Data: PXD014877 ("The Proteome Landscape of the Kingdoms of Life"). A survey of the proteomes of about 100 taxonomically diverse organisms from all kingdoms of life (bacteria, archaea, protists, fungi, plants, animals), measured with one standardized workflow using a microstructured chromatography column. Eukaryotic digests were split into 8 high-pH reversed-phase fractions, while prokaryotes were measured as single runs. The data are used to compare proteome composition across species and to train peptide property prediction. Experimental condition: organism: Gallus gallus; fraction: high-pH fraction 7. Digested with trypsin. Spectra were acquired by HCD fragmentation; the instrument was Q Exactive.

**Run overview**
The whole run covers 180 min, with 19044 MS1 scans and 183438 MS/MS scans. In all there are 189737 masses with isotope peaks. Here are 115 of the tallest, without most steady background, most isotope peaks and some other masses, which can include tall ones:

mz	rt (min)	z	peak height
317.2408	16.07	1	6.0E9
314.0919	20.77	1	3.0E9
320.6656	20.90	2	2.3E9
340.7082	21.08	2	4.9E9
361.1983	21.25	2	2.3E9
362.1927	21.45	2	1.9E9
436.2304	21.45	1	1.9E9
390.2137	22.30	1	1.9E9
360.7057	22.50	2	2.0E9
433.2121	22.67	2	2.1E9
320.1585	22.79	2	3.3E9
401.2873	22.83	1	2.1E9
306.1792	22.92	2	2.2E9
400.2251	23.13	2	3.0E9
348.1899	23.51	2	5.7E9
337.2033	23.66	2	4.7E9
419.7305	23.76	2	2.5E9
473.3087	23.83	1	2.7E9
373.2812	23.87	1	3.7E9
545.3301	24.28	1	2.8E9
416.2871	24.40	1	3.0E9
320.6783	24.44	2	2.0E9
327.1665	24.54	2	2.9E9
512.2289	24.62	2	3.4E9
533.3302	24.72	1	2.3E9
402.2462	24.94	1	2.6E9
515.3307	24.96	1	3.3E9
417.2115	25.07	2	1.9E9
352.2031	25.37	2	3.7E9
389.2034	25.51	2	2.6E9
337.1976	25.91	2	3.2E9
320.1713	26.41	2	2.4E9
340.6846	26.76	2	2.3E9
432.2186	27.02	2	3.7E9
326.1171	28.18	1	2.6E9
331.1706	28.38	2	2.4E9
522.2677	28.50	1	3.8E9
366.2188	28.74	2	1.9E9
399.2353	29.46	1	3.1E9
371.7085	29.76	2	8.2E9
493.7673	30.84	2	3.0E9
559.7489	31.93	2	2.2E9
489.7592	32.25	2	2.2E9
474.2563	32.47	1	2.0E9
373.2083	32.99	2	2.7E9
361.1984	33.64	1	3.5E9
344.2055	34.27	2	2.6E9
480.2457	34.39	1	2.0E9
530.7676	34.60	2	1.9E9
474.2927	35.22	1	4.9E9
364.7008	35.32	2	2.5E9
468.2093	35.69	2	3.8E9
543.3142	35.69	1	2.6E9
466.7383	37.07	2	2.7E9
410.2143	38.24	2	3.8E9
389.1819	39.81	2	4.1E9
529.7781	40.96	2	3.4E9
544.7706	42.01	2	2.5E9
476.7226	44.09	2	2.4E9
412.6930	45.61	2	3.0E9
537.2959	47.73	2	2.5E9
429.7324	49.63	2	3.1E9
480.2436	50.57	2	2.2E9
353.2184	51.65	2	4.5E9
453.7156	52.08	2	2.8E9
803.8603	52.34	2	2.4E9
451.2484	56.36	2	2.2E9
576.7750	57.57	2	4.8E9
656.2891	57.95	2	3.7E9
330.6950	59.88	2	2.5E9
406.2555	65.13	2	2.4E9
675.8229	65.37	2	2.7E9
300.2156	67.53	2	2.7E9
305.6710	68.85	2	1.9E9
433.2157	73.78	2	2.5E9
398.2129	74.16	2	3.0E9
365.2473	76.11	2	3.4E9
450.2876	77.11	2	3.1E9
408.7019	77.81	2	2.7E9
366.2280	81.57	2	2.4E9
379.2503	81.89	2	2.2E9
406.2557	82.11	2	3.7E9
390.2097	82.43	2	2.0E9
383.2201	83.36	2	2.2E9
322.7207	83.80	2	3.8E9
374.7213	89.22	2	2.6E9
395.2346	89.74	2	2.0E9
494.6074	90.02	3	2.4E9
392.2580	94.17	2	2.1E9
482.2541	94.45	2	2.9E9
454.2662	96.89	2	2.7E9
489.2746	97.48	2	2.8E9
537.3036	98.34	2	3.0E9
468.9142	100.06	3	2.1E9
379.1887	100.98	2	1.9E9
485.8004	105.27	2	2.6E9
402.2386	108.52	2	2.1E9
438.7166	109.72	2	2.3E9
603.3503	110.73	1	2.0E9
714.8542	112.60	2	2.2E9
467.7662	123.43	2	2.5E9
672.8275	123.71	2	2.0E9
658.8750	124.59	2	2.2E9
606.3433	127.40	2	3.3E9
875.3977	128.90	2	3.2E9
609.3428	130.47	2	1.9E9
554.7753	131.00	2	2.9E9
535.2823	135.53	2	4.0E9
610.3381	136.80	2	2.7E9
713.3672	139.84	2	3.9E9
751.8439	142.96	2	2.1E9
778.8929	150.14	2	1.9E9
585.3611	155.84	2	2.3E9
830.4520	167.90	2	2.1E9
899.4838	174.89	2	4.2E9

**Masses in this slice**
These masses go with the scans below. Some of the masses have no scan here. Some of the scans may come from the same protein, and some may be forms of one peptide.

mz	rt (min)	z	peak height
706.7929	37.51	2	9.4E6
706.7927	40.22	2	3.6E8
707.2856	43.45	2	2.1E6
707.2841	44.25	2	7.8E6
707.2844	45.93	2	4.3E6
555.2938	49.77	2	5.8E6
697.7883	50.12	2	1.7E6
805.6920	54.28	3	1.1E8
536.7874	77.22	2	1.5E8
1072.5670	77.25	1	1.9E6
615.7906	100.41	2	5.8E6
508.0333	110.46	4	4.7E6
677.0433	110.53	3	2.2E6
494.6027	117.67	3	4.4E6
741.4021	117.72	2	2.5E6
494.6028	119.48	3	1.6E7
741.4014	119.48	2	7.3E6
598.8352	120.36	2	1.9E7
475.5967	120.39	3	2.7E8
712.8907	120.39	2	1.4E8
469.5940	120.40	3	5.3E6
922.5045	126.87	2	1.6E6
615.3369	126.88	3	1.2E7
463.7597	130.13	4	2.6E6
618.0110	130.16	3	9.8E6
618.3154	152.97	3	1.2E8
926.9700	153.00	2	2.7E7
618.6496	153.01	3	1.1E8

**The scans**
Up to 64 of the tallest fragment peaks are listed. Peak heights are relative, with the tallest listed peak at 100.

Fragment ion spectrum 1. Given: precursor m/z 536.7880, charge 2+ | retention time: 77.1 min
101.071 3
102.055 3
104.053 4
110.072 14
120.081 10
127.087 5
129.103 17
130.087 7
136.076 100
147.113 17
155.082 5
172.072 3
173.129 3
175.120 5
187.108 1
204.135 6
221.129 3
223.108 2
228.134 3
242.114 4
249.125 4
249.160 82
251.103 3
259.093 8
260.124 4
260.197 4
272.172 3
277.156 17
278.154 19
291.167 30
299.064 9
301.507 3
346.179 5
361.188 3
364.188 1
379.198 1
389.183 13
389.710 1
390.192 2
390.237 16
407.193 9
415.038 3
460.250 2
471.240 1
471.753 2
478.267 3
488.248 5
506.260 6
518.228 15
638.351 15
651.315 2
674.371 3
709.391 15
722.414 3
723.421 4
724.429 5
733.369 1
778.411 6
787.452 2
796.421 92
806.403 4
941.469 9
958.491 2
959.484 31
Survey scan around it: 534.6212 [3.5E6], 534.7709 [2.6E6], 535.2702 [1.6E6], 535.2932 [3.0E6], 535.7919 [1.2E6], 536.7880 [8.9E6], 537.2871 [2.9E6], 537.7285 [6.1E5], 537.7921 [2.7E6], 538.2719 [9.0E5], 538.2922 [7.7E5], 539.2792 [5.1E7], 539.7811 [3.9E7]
Interpreted peaks:
ion	m/z
y1	147.113
y2	204.135
y3	291.167
y4	390.237
y6	638.351
y7	709.391
y8	796.421
y9	959.484
b2	277.156
b3	364.188
y1-H2O	129.103
y1-NH3	130.087
y2-NH3	187.108
y8-H2O	778.411
y8-H2O^2	389.710
y9-H2O	941.469
y9-H2O^2	471.240
b3-H2O	346.179
a2	249.160
int. TF-CO	221.129
int. YS-CO	223.108
int. SAT-H2O	242.114
int. TF	249.125
int. YS	251.103
int. SAT	260.124
int. SATF	407.193
imm(F)	120.081
imm(Y)	136.076
Candidates:
* IYSATFVSGK [0.99]

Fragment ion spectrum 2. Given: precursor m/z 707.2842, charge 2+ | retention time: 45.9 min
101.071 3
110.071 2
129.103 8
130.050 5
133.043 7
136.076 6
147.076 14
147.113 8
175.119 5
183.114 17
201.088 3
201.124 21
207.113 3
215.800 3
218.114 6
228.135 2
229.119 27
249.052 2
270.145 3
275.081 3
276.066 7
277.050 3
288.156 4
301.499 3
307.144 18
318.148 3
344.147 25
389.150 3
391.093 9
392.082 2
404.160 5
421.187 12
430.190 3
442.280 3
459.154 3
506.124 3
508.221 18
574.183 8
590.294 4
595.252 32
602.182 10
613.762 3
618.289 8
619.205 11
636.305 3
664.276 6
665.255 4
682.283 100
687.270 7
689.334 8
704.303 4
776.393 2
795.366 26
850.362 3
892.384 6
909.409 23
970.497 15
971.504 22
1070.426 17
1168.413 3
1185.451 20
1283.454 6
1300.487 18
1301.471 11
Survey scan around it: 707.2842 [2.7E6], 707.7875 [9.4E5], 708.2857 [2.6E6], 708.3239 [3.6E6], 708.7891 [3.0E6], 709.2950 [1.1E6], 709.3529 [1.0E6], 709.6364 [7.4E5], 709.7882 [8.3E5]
Interpreted peaks:
ion	m/z
y1	147.113
y2	307.144
y3	421.187
y4	508.221
y5	595.252
y6	682.283
y7	795.366
y9	1070.426
y10	1185.451
y11	1300.487
b2	229.119
b3	344.147
b5	619.205
y1-H2O	129.103
y3-NH3	404.160
y6-H2O	664.276
y6-NH3	665.255
y8-H2O	892.384
y10-NH3	1168.413
y11-NH3	1283.454
b5-NH3	602.182
a2	201.124
int. LSS-H2O	270.145
int. NC(cam)	275.081
int. DC(cam)	276.066
int. LSS	288.156
int. C(cam)N(deam)L	389.150
int. DDC(cam)	391.093
imm(C(cam))	133.043
Candidates:
* LDDC(cam)N(deam)LSSSNC(cam)K [0.99]

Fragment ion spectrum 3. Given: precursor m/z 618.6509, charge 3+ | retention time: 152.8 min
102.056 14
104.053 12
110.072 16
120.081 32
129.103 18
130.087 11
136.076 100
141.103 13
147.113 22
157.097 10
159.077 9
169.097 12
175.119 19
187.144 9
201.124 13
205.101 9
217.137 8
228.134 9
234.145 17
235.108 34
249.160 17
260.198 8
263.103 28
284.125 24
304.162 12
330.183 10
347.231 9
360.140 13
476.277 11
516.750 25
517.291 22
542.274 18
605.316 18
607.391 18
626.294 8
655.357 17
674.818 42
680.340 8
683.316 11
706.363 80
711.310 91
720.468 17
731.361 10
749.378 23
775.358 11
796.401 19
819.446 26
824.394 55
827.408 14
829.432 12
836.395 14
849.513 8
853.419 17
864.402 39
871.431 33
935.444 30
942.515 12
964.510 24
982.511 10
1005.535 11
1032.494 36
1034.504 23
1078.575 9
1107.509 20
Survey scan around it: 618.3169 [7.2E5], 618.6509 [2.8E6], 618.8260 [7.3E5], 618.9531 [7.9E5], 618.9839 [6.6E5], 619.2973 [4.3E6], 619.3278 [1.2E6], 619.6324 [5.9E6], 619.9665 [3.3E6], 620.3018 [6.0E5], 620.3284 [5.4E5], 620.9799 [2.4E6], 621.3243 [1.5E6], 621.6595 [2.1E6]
Interpreted peaks:
ion	m/z
y1	147.113
y2	234.145
y3	347.231
y4	476.277
y5	605.316
y6	706.363
y7	819.446
y8	982.511
b2	235.108
b5	542.274
b6	655.357
b8	871.431
b9	1034.504
y1-H2O	129.103
y1-NH3	130.087
y8-H2O	964.510
b8-H2O	853.419
b12-H2O^2	680.340
int. TEE	360.140
imm(E)	102.056
imm(H)	110.072
imm(Y)	136.076
Candidates:
* YAHGLISEYITEELSK as its M+1 isotope [0.99]

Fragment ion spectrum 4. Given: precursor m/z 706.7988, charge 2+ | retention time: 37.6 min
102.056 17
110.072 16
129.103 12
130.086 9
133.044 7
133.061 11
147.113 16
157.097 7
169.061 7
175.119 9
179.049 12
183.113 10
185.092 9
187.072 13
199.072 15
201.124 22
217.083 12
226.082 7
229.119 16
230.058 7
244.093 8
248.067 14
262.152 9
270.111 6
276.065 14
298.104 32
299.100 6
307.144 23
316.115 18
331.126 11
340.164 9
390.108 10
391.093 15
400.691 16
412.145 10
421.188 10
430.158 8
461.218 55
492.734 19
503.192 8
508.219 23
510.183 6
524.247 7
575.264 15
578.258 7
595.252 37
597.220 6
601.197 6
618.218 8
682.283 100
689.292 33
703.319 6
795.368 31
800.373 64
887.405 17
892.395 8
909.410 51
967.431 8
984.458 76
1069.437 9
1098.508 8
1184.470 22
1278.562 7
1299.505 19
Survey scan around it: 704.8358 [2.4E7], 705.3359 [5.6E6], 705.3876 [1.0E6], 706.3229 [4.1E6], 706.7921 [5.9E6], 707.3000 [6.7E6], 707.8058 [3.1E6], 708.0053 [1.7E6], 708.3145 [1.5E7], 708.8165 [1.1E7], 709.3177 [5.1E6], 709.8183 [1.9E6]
Relative to scan 2, this peptide measures about 0.97 Da lighter. The peaks in common include scan 2's b2, y1, y2, y3, y4, y5, y6 and y7. Shifted by that mass: that scan's y9 to 1069.437, y10 to 1184.470, y11 to 1299.505.
Interpreted peaks:
ion	m/z
y1	147.113
y2	307.144
y3	421.188
y4	508.219
y5	595.252
y6	682.283
y7	795.368
y8	909.410
y9	1069.437
y10	1184.470
y11	1299.505
b2	229.119
b5	618.218
y1-H2O	129.103
y1-NH3	130.086
b5-NH3	601.197
a2	201.124
int. DC(cam)N	390.108
int. DDC(cam)	391.093
int. DC(cam)NL	503.192
imm(C(cam))	133.044
Candidates:
* LDDC(cam)NLSSSNC(cam)K [0.90]

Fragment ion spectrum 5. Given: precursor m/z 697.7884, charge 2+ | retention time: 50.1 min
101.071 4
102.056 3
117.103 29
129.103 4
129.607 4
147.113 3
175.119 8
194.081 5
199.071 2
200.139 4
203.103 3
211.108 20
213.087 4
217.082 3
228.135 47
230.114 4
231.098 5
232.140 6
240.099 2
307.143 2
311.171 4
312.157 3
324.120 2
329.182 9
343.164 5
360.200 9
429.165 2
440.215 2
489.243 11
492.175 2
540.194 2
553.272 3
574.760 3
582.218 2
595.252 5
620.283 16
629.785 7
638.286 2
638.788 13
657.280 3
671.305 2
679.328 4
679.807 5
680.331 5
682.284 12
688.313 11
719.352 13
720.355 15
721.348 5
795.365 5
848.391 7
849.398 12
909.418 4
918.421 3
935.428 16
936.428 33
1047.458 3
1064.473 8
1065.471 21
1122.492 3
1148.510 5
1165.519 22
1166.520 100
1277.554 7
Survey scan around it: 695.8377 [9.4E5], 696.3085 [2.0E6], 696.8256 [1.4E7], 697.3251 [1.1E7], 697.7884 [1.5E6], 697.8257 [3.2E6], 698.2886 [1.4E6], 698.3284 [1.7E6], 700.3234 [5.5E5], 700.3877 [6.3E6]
Interpreted peaks:
ion	m/z
y1	147.113
y2	307.143
y5	595.252
y6	682.284
y7	795.365
y8	909.418
b2	211.108
y1-H2O	129.103
Candidates:
* LD(-h2o)DC(cam)NLSSSNC(cam)K [0.40]

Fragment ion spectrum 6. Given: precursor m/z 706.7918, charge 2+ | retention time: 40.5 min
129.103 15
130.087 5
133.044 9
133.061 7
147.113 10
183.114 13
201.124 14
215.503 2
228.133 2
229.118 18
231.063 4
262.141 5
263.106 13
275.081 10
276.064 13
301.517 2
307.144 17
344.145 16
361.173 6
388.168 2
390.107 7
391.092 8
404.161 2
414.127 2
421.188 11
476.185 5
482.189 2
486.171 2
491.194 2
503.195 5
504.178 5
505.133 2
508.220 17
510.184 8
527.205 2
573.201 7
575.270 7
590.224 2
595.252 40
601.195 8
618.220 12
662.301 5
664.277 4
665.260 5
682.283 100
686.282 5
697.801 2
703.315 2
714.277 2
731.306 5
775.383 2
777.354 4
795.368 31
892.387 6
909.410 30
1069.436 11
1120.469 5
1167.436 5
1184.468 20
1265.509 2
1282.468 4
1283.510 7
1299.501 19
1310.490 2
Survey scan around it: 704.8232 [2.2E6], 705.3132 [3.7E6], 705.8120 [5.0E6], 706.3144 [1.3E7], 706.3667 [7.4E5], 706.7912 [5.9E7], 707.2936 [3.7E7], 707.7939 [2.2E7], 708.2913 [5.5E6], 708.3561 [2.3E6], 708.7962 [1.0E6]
The same precursor as scan 4, but 3 min later. Recurring here: scan 4's y4, y5, y6, y7, y8, y9, y10 and y11.
Interpreted peaks:
ion	m/z
y1	147.113
y2	307.144
y3	421.188
y4	508.220
y5	595.252
y6	682.283
y7	795.368
y8	909.410
y9	1069.436
y10	1184.468
y11	1299.501
b2	229.118
b3	344.145
b4	504.178
b5	618.220
b6	731.306
y1-H2O	129.103
y1-NH3	130.087
y3-NH3	404.161
y4-NH3	491.194
y6-H2O	664.277
y6-NH3	665.260
y7-H2O	777.354
y8-NH3	892.387
y10-NH3	1167.436
y11-NH3	1282.468
b4-H2O	486.171
b5-NH3	601.195
b6-NH3	714.277
a2	201.124
a4	476.185
a5	590.224
int. NL	228.133
int. DD	231.063
int. C(cam)N	275.081
int. DC(cam)	276.064
int. C(cam)NL	388.168
int. DC(cam)N	390.107
int. DDC(cam)	391.092
int. DC(cam)NL	503.195
int. DDC(cam)N	505.133
imm(C(cam))	133.044
Candidates:
* LDDC(cam)NLSSSNC(cam)K [0.99]
Another precursor seems to contribute: KYDDDISPSEDK [z=2] - y2 262.141, y5 575.270, y6 662.301, y7 775.383, y10 1120.469

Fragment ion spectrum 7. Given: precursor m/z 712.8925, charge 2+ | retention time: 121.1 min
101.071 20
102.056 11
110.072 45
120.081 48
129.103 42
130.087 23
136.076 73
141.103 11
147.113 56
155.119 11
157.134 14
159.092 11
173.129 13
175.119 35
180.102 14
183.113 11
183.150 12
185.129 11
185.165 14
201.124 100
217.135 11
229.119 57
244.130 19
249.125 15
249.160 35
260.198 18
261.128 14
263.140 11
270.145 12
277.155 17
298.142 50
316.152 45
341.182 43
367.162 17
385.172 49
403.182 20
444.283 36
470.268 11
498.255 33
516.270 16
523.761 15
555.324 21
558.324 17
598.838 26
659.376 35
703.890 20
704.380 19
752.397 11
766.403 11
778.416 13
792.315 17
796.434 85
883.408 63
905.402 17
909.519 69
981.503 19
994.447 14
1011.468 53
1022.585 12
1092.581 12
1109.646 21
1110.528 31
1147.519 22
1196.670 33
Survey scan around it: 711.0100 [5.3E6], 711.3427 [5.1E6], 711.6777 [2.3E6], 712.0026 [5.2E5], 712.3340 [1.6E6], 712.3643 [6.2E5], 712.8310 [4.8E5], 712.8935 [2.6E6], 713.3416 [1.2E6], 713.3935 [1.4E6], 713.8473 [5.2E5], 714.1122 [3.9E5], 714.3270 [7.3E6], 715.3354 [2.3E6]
Interpreted peaks:
ion	m/z
y1	147.113
y2	260.198
y4	444.283
y5	558.324
y6	659.376
y7	796.434
y8	909.519
y10	1109.646
y10^2	555.324
y11	1196.670
y11^2	598.838
b2	229.119
b3	316.152
b4	403.182
b5	516.270
b9	981.503
y1-H2O	129.103
y1-NH3	130.087
y7-H2O	778.416
b3-H2O	298.142
b4-H2O	385.172
b5-H2O	498.255
a2	201.124
parent-H2O^2	703.890
parent-NH3^2	704.380
imm(H)	110.072
Candidates:
* DLSSIIHTNPSLK [0.99]

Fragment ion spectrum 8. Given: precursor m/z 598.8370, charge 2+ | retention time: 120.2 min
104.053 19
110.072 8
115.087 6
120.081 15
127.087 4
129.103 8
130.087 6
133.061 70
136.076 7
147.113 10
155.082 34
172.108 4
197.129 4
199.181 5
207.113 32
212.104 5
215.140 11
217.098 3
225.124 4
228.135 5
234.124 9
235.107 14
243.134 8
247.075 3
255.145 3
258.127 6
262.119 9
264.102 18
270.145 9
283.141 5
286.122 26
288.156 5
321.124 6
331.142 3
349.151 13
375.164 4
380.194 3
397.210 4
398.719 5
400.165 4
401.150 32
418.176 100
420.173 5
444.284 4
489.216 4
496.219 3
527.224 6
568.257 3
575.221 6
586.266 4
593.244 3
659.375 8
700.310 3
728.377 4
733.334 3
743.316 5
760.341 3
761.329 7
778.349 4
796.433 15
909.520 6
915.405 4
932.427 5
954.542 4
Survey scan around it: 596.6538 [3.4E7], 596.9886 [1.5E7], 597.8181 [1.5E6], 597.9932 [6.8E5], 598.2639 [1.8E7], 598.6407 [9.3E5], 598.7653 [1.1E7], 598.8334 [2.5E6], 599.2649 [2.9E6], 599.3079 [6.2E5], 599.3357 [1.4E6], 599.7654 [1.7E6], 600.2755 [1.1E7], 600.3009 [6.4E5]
Compared with scan 7, this peptide measures about 228.11 Da lighter. Shared peaks include that scan's y1, y4, y6, y7 and y8. Shifted by that mass: that scan's b5 to 288.156 (b3 here).
Interpreted peaks:
ion	m/z
y1	147.113
y4	444.284
y6	659.375
y7	796.433
y7^2	398.719
y8	909.520
b3	288.156
y1-H2O	129.103
y1-NH3	130.087
b3-H2O	270.145
imm(H)	110.072
Candidates:
* SSIIHTNPSLK [0.80]

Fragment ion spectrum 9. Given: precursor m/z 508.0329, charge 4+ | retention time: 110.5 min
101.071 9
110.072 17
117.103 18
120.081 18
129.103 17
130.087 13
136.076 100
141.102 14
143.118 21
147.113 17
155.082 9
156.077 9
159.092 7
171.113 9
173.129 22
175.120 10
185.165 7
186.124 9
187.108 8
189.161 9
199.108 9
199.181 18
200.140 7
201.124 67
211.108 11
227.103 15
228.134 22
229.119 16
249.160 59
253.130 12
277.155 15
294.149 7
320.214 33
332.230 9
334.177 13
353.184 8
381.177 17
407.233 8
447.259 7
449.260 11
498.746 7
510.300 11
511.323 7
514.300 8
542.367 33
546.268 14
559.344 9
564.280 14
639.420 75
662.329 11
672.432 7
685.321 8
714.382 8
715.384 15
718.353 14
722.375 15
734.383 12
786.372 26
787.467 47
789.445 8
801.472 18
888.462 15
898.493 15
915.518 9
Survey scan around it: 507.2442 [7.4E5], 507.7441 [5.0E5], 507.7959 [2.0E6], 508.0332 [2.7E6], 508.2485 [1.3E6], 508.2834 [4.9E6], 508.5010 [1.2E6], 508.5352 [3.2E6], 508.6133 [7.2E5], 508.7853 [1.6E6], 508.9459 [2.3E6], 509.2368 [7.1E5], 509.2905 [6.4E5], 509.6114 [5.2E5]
Interpreted peaks:
ion	m/z
y1	147.113
y2	332.230
y4	542.367
y5	639.420
y5^2	320.214
y9^2	510.300
b2	277.155
b3	334.177
b4	447.259
y1-H2O	129.103
y1-NH3	130.087
a2	249.160
int. PGPE	381.177
int. PEHTV	564.280
imm(H)	110.072
imm(Y)	136.076
Candidates:
* YLGLPEHTVPGPEPPLK(cam)K [0.90]

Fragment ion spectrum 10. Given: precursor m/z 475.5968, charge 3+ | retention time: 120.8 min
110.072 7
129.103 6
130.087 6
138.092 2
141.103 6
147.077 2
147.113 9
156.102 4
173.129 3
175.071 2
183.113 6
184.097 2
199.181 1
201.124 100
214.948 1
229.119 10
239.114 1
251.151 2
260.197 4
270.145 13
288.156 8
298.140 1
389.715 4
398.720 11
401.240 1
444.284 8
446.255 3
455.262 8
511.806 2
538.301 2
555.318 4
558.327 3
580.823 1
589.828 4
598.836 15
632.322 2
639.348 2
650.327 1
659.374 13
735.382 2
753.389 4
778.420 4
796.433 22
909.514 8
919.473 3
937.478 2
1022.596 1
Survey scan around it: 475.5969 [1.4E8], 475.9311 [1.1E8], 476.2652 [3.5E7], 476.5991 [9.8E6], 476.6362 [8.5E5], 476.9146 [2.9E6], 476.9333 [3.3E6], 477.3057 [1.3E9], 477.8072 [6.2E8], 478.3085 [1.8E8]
The same neutral mass as scan 7, in a different charge state and at about the same time. Shared peaks include scan 7's y2, y4, y5, y6, y7, y8, y10^2 and y11^2.
Interpreted peaks:
ion	m/z
y1	147.113
y2	260.197
y4	444.284
y5	558.327
y6	659.374
y7	796.433
y7^2	398.720
y8	909.514
y8^2	455.262
y9	1022.596
y9^2	511.806
y10^2	555.318
y11^2	598.836
b2	229.119
y1-H2O	129.103
y1-NH3	130.087
y7-H2O	778.420
y7-H2O^2	389.715
y8-H2O^2	446.255
y11-H2O^2	589.828
b3-H2O	298.140
a2	201.124
a3	288.156
int. SS-CO	147.077
int. SS	175.071
int. HT	239.114
int. IH	251.151
int. LSSI	401.240
imm(H)	110.072
Candidates:
* DLSSIIHTNPSLK [0.99]

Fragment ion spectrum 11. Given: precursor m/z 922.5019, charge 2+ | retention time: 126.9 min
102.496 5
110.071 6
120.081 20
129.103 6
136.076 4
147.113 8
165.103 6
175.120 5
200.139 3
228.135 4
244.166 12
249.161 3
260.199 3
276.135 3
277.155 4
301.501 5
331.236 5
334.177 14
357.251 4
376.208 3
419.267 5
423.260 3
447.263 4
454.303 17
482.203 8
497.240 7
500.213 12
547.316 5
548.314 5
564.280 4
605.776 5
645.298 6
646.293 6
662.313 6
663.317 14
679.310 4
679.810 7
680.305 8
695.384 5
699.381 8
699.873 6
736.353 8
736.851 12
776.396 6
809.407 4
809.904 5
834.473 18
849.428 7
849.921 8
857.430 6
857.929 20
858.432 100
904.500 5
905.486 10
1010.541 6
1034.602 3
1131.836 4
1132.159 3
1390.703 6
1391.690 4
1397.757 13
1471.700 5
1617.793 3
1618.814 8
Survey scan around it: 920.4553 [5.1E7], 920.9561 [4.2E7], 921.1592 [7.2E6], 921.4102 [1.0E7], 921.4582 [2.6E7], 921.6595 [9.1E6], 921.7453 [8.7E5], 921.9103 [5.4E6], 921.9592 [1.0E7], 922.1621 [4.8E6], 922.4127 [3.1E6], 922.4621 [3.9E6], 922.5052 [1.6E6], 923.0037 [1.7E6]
Against scan 9, the neutral mass is about 185.11 Da lighter. Shared peaks include scan 9's b2, b3, b4 and y1. Moved by the same mass: that scan's y4 to 357.251 (y3 here), y5 to 454.303 (y4 here).
Interpreted peaks:
ion	m/z
y1	147.113
y2	260.199
y3	357.251
y4	454.303
y8	834.473
y10	1034.602
y13	1397.757
y13^2	699.381
b2	277.155
b3	334.177
b4	447.263
b9	1010.541
b13	1390.703
y1-H2O	129.103
a2	249.161
a4	419.267
int. PEHTV	564.280
imm(H)	110.071
imm(Y)	136.076
Candidates:
* YLGLPEHTVPGPEPPLK [0.99]

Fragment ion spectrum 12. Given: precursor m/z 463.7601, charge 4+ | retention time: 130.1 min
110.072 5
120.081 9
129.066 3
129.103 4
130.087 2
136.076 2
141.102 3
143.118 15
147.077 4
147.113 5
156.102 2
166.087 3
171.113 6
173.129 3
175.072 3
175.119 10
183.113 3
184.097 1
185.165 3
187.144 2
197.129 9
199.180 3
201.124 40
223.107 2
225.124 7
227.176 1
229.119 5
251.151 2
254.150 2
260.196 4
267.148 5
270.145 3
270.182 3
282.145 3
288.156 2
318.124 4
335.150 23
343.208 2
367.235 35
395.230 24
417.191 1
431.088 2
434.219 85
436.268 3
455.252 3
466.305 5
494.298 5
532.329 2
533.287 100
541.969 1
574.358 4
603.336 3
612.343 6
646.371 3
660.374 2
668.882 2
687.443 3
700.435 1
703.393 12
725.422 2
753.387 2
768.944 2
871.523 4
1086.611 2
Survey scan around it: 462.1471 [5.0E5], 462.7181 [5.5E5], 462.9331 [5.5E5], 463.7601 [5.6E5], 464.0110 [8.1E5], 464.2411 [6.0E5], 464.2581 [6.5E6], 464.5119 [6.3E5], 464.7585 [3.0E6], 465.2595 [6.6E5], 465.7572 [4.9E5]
Compared with scan 7, the neutral mass is about 427.24 Da heavier. Recurring here: scan 7's b2, y1 and y2. Moved by the same mass, divided by the ion's charge: that scan's y4 to 871.523 (y7 here), y6 to 1086.611 (y9 here), y10^2 to 768.944 (y13^2 here).
Interpreted peaks:
ion	m/z
y1	147.113
y2	260.196
y4	574.358
y5	687.443
y7	871.523
y7^2	436.268
y9	1086.611
y10^2	612.343
y11^2	668.882
y12^2	725.422
y13^2	768.944
y14^3	541.969
b2	229.119
y1-H2O	129.103
y1-NH3	130.087
y10-H2O^2	603.336
y11-NH3^2	660.374
a2	201.124
a3	288.156
imm(H)	110.072
Candidates:
* DLSSIIHTNPSLK(cam)ELK [0.65]
* DLSSIIHTNPSLKE(cam)LK [0.05]

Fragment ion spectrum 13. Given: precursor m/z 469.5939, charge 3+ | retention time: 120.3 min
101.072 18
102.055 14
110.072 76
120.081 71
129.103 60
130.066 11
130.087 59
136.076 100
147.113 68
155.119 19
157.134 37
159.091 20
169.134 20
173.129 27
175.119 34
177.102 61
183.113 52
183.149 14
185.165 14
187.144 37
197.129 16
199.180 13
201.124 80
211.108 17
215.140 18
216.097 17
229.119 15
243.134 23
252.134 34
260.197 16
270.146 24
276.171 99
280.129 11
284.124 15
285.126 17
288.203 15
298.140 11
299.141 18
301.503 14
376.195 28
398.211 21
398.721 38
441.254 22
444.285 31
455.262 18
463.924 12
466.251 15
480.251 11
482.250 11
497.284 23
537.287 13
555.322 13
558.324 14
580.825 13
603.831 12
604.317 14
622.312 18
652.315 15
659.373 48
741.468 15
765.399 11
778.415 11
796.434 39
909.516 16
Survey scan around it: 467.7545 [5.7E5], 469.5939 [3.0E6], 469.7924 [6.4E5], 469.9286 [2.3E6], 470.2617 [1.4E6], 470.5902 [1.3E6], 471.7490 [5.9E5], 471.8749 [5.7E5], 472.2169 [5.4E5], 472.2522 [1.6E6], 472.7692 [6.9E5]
Compared with scan 10, this peptide measures about 18.01 Da lighter. Recurring here: that scan's y4, y5, y6, y7, y7^2, y8, y8^2 and y10^2. Shifted by that mass: that scan's b2 to 211.108.
Interpreted peaks:
ion	m/z
y1	147.113
y2	260.197
y4	444.285
y5	558.324
y6	659.373
y7	796.434
y7^2	398.721
y8	909.516
y8^2	455.262
y10^2	555.322
b2	211.108
b3	298.140
b9^2	482.250
y1-H2O	129.103
y1-NH3	130.087
y7-H2O	778.415
b3-H2O	280.129
b5-H2O	480.251
a2	183.113
a3	270.146
parent-NH3^3	463.924
imm(H)	110.072
Candidates:
* D(-h2o)LSSIIHTNPSLK [0.50]
* DLS(-h2o)SIIHTNPSLK [0.35]

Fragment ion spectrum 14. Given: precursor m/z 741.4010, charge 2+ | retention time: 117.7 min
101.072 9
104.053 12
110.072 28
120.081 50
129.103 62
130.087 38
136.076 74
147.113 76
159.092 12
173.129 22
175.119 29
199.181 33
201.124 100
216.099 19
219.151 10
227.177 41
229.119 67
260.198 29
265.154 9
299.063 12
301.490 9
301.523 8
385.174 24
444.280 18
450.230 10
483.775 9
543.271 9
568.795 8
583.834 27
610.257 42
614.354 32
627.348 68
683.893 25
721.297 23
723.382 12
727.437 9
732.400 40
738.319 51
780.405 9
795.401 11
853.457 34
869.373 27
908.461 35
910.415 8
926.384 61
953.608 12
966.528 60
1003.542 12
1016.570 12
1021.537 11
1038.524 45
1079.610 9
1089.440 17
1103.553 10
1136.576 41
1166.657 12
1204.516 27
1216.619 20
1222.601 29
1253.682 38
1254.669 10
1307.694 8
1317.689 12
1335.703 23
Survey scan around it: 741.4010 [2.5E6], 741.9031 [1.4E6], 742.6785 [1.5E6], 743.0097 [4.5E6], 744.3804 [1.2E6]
Relative to scan 7, this peptide measures about 57.02 Da heavier. Shared peaks include that scan's b2, y1, y2 and y4. Moved by the same mass, divided by the ion's charge: scan 7's b9 to 1038.524, y7 to 853.457, y8 to 966.528, y10 to 1166.657, y10^2 to 583.834.
Interpreted peaks:
ion	m/z
y1	147.113
y2	260.198
y4	444.280
y7	853.457
y8	966.528
y8^2	483.775
y9	1079.610
y10	1166.657
y10^2	583.834
y11	1253.682
y11^2	627.348
y12^2	683.893
b2	229.119
b9	1038.524
b11	1222.601
b12	1335.703
y1-H2O	129.103
y1-NH3	130.087
b4-H2O	385.174
b12-H2O	1317.689
a2	201.124
a12	1307.694
parent-H2O^2	732.400
int. II-CO	199.181
int. TN	216.099
int. II	227.177
imm(H)	110.072
Candidates:
* DLSSIIH(cam)TNPSLK [0.70]

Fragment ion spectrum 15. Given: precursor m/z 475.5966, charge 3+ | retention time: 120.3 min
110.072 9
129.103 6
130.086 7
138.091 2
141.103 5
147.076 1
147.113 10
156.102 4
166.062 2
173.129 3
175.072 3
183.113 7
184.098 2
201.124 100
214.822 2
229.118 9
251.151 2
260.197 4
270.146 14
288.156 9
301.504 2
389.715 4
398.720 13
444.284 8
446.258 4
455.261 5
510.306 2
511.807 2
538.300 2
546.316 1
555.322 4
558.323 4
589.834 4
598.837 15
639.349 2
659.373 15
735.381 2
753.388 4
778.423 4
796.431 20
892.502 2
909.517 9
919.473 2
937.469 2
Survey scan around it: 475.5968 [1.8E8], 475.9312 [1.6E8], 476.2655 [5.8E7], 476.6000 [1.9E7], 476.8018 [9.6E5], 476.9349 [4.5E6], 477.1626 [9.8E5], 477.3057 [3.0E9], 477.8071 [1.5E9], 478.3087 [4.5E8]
The same precursor as scan 10. Shared peaks include that scan's y6, y7, y7^2, y8, y8^2, y9^2, y10^2 and y11^2.
Interpreted peaks:
ion	m/z
y1	147.113
y2	260.197
y4	444.284
y5	558.323
y6	659.373
y7	796.431
y7^2	398.720
y8	909.517
y8^2	455.261
y9^2	511.807
y10^2	555.322
y11^2	598.837
b2	229.118
y1-H2O	129.103
y1-NH3	130.086
y7-H2O	778.423
y7-H2O^2	389.715
y8-H2O^2	446.258
y10-H2O^2	546.316
y11-H2O^2	589.834
a2	201.124
a3	288.156
int. SS-CO	147.076
int. SS	175.072
int. IH	251.151
imm(H)	110.072
Candidates:
* DLSSIIHTNPSLK [0.99]

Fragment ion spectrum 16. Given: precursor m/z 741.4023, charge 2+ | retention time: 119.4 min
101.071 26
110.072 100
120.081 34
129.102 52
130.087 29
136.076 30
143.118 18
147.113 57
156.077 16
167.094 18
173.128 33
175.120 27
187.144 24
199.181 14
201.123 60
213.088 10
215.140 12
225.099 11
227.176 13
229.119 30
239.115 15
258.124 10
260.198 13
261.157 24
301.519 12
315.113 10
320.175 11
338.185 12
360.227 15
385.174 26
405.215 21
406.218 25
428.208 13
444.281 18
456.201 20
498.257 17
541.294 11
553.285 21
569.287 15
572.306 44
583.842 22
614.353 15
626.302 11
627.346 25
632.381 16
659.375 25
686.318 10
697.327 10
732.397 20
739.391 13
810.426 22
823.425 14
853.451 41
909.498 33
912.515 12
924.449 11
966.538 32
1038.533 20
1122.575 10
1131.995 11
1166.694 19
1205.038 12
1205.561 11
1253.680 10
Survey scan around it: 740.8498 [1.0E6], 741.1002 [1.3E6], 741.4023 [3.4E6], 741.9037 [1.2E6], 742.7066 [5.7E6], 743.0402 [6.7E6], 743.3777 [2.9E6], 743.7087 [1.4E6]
Compared with scan 7, this peptide measures about 57.02 Da heavier. The peaks in common include scan 7's b2, y1, y2, y4 and y6. Moved by the same mass, divided by the ion's charge: scan 7's b9 to 1038.533, y7 to 853.451, y8 to 966.538, y10^2 to 583.842, y11 to 1253.680.
Interpreted peaks:
ion	m/z
y1	147.113
y2	260.198
y4	444.281
y6	659.375
y7	853.451
y8	966.538
y10^2	583.842
y11	1253.680
y11^2	627.346
b2	229.119
b7	823.425
b9	1038.533
y1-H2O	129.102
y1-NH3	130.087
y5-NH3	541.294
b4-H2O	385.174
b5-H2O	498.257
b11-NH3	1205.561
a2	201.123
parent-H2O^2	732.397
int. II-CO	199.181
int. II	227.176
imm(H)	110.072
Candidates:
* DLSSIIH(cam)TNPSLK [0.90]

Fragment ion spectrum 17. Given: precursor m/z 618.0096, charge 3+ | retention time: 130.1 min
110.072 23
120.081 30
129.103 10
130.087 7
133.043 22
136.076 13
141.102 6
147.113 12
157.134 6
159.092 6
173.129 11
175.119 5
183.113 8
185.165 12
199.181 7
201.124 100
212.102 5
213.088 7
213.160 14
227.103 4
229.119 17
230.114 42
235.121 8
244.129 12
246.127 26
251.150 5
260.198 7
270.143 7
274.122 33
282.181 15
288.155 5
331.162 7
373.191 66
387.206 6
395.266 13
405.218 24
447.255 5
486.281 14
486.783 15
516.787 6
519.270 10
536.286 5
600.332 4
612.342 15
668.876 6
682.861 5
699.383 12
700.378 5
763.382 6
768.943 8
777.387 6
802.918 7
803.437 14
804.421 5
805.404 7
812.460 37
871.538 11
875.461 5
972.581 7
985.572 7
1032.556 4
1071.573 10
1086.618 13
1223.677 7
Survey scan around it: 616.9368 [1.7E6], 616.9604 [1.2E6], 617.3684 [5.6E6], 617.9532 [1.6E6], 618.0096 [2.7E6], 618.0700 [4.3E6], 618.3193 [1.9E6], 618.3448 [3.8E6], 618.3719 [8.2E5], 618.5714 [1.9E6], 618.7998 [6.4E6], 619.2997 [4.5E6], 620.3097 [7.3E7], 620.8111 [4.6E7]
Relative to scan 16, the neutral mass is about 370.22 Da heavier. Shared peaks include scan 16's b2, y1 and y2. Moved by the same mass, divided by the ion's charge: scan 16's y7 to 1223.677 (y10 here), y10^2 to 768.943 (y13^2 here), y11^2 to 812.460 (y14^2 here).
Interpreted peaks:
ion	m/z
y1	147.113
y2	260.198
y8	985.572
y9	1086.618
y10	1223.677
y10^2	612.342
y13^2	768.943
y14^2	812.460
b2	229.119
y1-H2O	129.103
y1-NH3	130.087
a2	201.124
a3	288.155
imm(H)	110.072
Candidates:
* DLSSIIHTNPSLK(cam)ELK [0.65]
* DLSSIIHTNPSLKE(cam)LK [0.05]

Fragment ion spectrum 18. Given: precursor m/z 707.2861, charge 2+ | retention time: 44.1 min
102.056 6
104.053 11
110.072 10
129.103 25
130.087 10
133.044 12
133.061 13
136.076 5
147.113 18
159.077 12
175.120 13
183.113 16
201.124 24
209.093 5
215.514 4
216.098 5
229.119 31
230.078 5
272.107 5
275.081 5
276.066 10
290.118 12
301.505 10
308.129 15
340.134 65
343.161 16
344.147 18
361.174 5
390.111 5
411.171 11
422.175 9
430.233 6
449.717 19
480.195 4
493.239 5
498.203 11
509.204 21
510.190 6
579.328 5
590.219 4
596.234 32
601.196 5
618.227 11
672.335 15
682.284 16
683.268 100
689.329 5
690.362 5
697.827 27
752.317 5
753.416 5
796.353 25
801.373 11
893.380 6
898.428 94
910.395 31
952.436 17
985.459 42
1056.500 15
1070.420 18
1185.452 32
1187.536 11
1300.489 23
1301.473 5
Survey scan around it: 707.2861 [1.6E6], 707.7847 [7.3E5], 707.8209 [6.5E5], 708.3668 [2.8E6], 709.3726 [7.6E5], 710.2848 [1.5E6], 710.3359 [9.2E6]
The same precursor as scan 2, but 2 min earlier. A modification may sit on another residue here, which would move the fragments between the two sites. The peaks in common include that scan's b2, b3, y1, y9, y10 and y11.
Interpreted peaks:
ion	m/z
y1	147.113
y3	422.175
y4	509.204
y5	596.234
y6	683.268
y7	796.353
y8	910.395
y9	1070.420
y10	1185.452
y11	1300.489
b2	229.119
b3	344.147
b5	618.227
y1-H2O	129.103
y1-NH3	130.087
y2-NH3	290.118
y8-NH3	893.380
b5-NH3	601.196
a2	201.124
int. C(cam)N	275.081
int. DC(cam)	276.066
int. DC(cam)N	390.111
imm(C(cam))	133.044
Candidates:
* LDDC(cam)NLSSSN(deam)C(cam)K [0.98]

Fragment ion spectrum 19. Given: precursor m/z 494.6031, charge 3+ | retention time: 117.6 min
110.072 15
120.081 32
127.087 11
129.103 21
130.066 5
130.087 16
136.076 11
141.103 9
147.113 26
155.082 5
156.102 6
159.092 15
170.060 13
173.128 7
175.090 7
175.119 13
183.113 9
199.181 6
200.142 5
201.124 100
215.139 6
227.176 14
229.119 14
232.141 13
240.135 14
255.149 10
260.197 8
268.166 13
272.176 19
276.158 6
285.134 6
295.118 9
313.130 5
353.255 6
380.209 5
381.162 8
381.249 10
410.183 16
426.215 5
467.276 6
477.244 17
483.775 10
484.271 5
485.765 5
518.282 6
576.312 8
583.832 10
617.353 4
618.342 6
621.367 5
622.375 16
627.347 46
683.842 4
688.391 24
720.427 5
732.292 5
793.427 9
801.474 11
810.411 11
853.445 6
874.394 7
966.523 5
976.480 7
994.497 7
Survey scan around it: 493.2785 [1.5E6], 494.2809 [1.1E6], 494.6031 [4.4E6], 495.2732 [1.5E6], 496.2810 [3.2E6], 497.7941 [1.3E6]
The same neutral mass as scan 16, at another charge, but 2 min earlier. Recurring here: scan 16's b2, y1, y2, y7, y10^2 and y11^2.
Interpreted peaks:
ion	m/z
y1	147.113
y2	260.197
y7	853.445
y8^2	483.775
y10^2	583.832
y11^2	627.347
b2	229.119
y1-H2O	129.103
y1-NH3	130.087
y11-H2O^2	618.342
a2	201.124
imm(H)	110.072
Candidates:
* DLSSIIH(cam)TNPSLK [0.70]

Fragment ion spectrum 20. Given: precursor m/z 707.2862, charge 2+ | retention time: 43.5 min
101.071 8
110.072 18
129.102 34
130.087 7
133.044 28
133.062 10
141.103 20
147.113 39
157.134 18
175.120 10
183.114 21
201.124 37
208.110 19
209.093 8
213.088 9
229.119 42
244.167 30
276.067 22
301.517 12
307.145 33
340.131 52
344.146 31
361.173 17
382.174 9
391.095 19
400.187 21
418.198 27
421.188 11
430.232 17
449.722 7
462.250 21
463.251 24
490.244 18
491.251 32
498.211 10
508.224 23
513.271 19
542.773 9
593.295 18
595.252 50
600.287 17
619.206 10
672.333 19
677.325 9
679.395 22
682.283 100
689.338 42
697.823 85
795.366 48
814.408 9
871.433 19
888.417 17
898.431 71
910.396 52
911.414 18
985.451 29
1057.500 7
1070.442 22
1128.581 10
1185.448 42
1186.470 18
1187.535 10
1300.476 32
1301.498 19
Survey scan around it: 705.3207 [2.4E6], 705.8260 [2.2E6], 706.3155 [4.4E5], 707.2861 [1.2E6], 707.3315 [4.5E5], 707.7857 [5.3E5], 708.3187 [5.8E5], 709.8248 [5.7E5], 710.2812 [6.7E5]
Same precursor as scan 18. A modification may sit on another residue here, which would move the fragments between the two sites. Shared peaks include that scan's b2, b3, y1, y8, y10 and y11.
Interpreted peaks:
ion	m/z
y1	147.113
y2	307.145
y3	421.188
y4	508.224
y5	595.252
y6	682.283
y7	795.366
y8	910.396
y10	1185.448
y11	1300.476
b2	229.119
b3	344.146
b5	619.206
y1-H2O	129.102
y1-NH3	130.087
a2	201.124
int. DDC(cam)	391.095
imm(C(cam))	133.044
Candidates:
* LDDC(cam)N(deam)LSSSNC(cam)K [0.99]

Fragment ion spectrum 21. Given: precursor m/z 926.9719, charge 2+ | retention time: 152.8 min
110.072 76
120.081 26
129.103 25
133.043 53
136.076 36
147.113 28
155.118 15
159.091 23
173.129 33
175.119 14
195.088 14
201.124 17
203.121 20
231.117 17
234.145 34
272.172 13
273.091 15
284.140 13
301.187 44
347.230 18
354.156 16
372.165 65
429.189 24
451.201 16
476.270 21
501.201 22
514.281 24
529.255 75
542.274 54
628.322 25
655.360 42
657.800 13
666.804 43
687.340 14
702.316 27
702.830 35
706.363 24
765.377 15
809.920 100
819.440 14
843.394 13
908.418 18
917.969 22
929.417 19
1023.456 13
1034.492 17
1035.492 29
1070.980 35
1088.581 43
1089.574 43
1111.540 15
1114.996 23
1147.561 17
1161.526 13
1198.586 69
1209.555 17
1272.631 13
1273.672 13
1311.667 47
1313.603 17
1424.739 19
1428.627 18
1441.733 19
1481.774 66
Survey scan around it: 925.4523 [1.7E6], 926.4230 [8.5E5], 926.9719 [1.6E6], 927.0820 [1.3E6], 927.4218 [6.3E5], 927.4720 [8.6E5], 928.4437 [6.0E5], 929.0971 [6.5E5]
Interpreted peaks:
ion	m/z
y1	147.113
y2	234.145
y3	347.230
y4	476.270
y6	706.363
y7	819.440
y9	1111.540
y10	1198.586
y11	1311.667
y12	1424.739
y13	1481.774
y14^2	809.920
b3	372.165
b4	429.189
b5	542.274
b6	655.360
b9	1034.492
y1-H2O	129.103
b3-H2O	354.156
a5	514.281
parent-H2O^2	917.969
int. IS-CO	173.129
int. HG	195.088
int. IS	201.124
imm(H)	110.072
imm(Y)	136.076
Candidates:
* YAHGLISEYITEELSK [0.99]

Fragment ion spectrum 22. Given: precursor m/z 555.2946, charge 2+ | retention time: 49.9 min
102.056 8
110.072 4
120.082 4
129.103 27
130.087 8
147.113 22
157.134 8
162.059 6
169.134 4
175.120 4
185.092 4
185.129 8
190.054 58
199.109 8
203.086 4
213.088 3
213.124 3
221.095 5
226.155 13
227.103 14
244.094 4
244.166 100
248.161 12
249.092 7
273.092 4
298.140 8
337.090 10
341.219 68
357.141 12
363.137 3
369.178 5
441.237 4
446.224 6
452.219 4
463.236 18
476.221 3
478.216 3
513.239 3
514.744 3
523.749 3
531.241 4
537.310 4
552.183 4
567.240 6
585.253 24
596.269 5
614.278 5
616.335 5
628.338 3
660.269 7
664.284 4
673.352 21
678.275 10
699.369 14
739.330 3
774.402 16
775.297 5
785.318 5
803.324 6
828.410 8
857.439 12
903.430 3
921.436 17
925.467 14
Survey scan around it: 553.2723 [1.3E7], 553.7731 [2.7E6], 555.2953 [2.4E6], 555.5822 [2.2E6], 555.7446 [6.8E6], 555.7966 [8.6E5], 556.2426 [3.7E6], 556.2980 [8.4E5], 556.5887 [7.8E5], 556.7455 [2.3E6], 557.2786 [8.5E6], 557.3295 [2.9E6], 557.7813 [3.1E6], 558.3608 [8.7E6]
Interpreted peaks:
ion	m/z
y1	147.113
y2	244.166
y3	341.219
y6	628.338
y7	699.369
y8	828.410
y9	925.467
y9^2	463.236
b2	185.129
y1-H2O	129.103
y1-NH3	130.087
y2-H2O	226.155
a2	157.134
int. APE	298.140
int. APEA	369.178
int. PEAATD	585.253
imm(E)	102.056
Candidates:
* IAPEAATDPPK [0.99]

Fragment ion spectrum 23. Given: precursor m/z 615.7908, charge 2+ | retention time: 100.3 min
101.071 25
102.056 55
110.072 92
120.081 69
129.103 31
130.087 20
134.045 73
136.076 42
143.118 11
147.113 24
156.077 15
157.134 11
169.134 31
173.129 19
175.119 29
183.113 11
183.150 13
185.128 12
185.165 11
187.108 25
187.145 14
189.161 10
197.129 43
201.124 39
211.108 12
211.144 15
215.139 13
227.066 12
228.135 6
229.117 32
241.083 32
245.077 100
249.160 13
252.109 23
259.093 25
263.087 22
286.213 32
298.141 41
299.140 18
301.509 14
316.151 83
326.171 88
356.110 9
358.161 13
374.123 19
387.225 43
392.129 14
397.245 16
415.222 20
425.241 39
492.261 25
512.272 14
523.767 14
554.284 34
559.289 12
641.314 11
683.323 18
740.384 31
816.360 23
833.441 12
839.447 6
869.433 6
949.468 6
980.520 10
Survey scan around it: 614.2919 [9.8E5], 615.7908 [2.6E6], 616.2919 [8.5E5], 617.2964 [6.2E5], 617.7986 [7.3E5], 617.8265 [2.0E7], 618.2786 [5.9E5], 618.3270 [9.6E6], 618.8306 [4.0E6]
Interpreted peaks:
ion	m/z
y1	134.045
y2	263.087
y3	392.129
y7	816.360
b2	201.124
b3	316.151
b4	415.222
b5	512.272
b7	740.384
b8	839.447
y2-H2O	245.077
y3-H2O	374.123
b2-H2O	183.113
b3-H2O	298.141
a2	173.129
a4	387.225
int. PVE	326.171
int. EVE	358.161
int. VPVE	425.241
int. PVEVE	554.284
int. PVEVEE	683.323
imm(E)	102.056
Candidates:
* LSDVPVEVEED [0.99]

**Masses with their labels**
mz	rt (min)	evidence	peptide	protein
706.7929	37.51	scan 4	LDDC(cam)NLSSSNC(cam)K	RNH1
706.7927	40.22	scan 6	LDDC(cam)NLSSSNC(cam)K	RNH1
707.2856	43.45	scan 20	LDDC(cam)N(deam)LSSSNC(cam)K	RNH1
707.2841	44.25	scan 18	LDDC(cam)NLSSSN(deam)C(cam)K	RNH1
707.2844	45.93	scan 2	LDDC(cam)N(deam)LSSSNC(cam)K	RNH1
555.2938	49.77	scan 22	IAPEAATDPPK	RNASEH2B
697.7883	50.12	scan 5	LD(-h2o)DC(cam)NLSSSNC(cam)K (only a guess)	RNH1, if the peptide is right
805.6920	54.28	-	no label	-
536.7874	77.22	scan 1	IYSATFVSGK	RNASEH2B
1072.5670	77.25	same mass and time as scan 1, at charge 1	IYSATFVSGK	RNASEH2B
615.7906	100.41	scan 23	LSDVPVEVEED	RNASEH2B
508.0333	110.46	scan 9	YLGLPEHTVPGPEPPLK(cam)K	RNASEH2B
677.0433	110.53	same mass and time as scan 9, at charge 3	YLGLPEHTVPGPEPPLK(cam)K	RNASEH2B
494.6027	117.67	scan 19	DLSSIIH(cam)TNPSLK (uncertain)	RNH1, if the peptide is right
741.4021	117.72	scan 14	DLSSIIH(cam)TNPSLK (uncertain)	RNH1, if the peptide is right
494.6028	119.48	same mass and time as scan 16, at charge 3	DLSSIIH(cam)TNPSLK	RNH1
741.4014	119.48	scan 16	DLSSIIH(cam)TNPSLK	RNH1
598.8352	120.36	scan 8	SSIIHTNPSLK (uncertain)	RNH1, if the peptide is right
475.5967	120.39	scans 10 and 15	DLSSIIHTNPSLK	RNH1
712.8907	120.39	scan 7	DLSSIIHTNPSLK	RNH1
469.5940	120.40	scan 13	D(-h2o)LSSIIHTNPSLK (site uncertain)	RNH1
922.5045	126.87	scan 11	YLGLPEHTVPGPEPPLK	RNASEH2B
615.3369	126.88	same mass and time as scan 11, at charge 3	YLGLPEHTVPGPEPPLK	RNASEH2B
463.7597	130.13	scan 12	DLSSIIHTNPSLK(cam)ELK (uncertain)	RNH1, if the peptide is right
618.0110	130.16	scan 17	DLSSIIHTNPSLK(cam)ELK (uncertain)	RNH1, if the peptide is right
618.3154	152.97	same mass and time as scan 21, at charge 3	YAHGLISEYITEELSK	RNASEH2B
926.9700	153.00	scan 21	YAHGLISEYITEELSK	RNASEH2B
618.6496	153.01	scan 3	YAHGLISEYITEELSK as its M+1 isotope	RNASEH2B

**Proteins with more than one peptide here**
- Scans 1, 3, 9, 11, 21, 22 and 23: 6 peptides of Ribonuclease H2 subunit B (RNASEH2B, A0A8V0XEJ9). These scans cover residues 19-29, 188-197, 209-224, 229-246 and 249-259 of its 307 residues.
- Scans 2, 4, 6, 7, 10, 13, 15, 16, 18 and 20: 2 peptides of Ribonuclease inhibitor (RNH1, A0A8V1A8L5). These scans cover residues 165-189 of its 591 residues. Scans 5, 8, 12, 14, 17 and 19 may belong here too.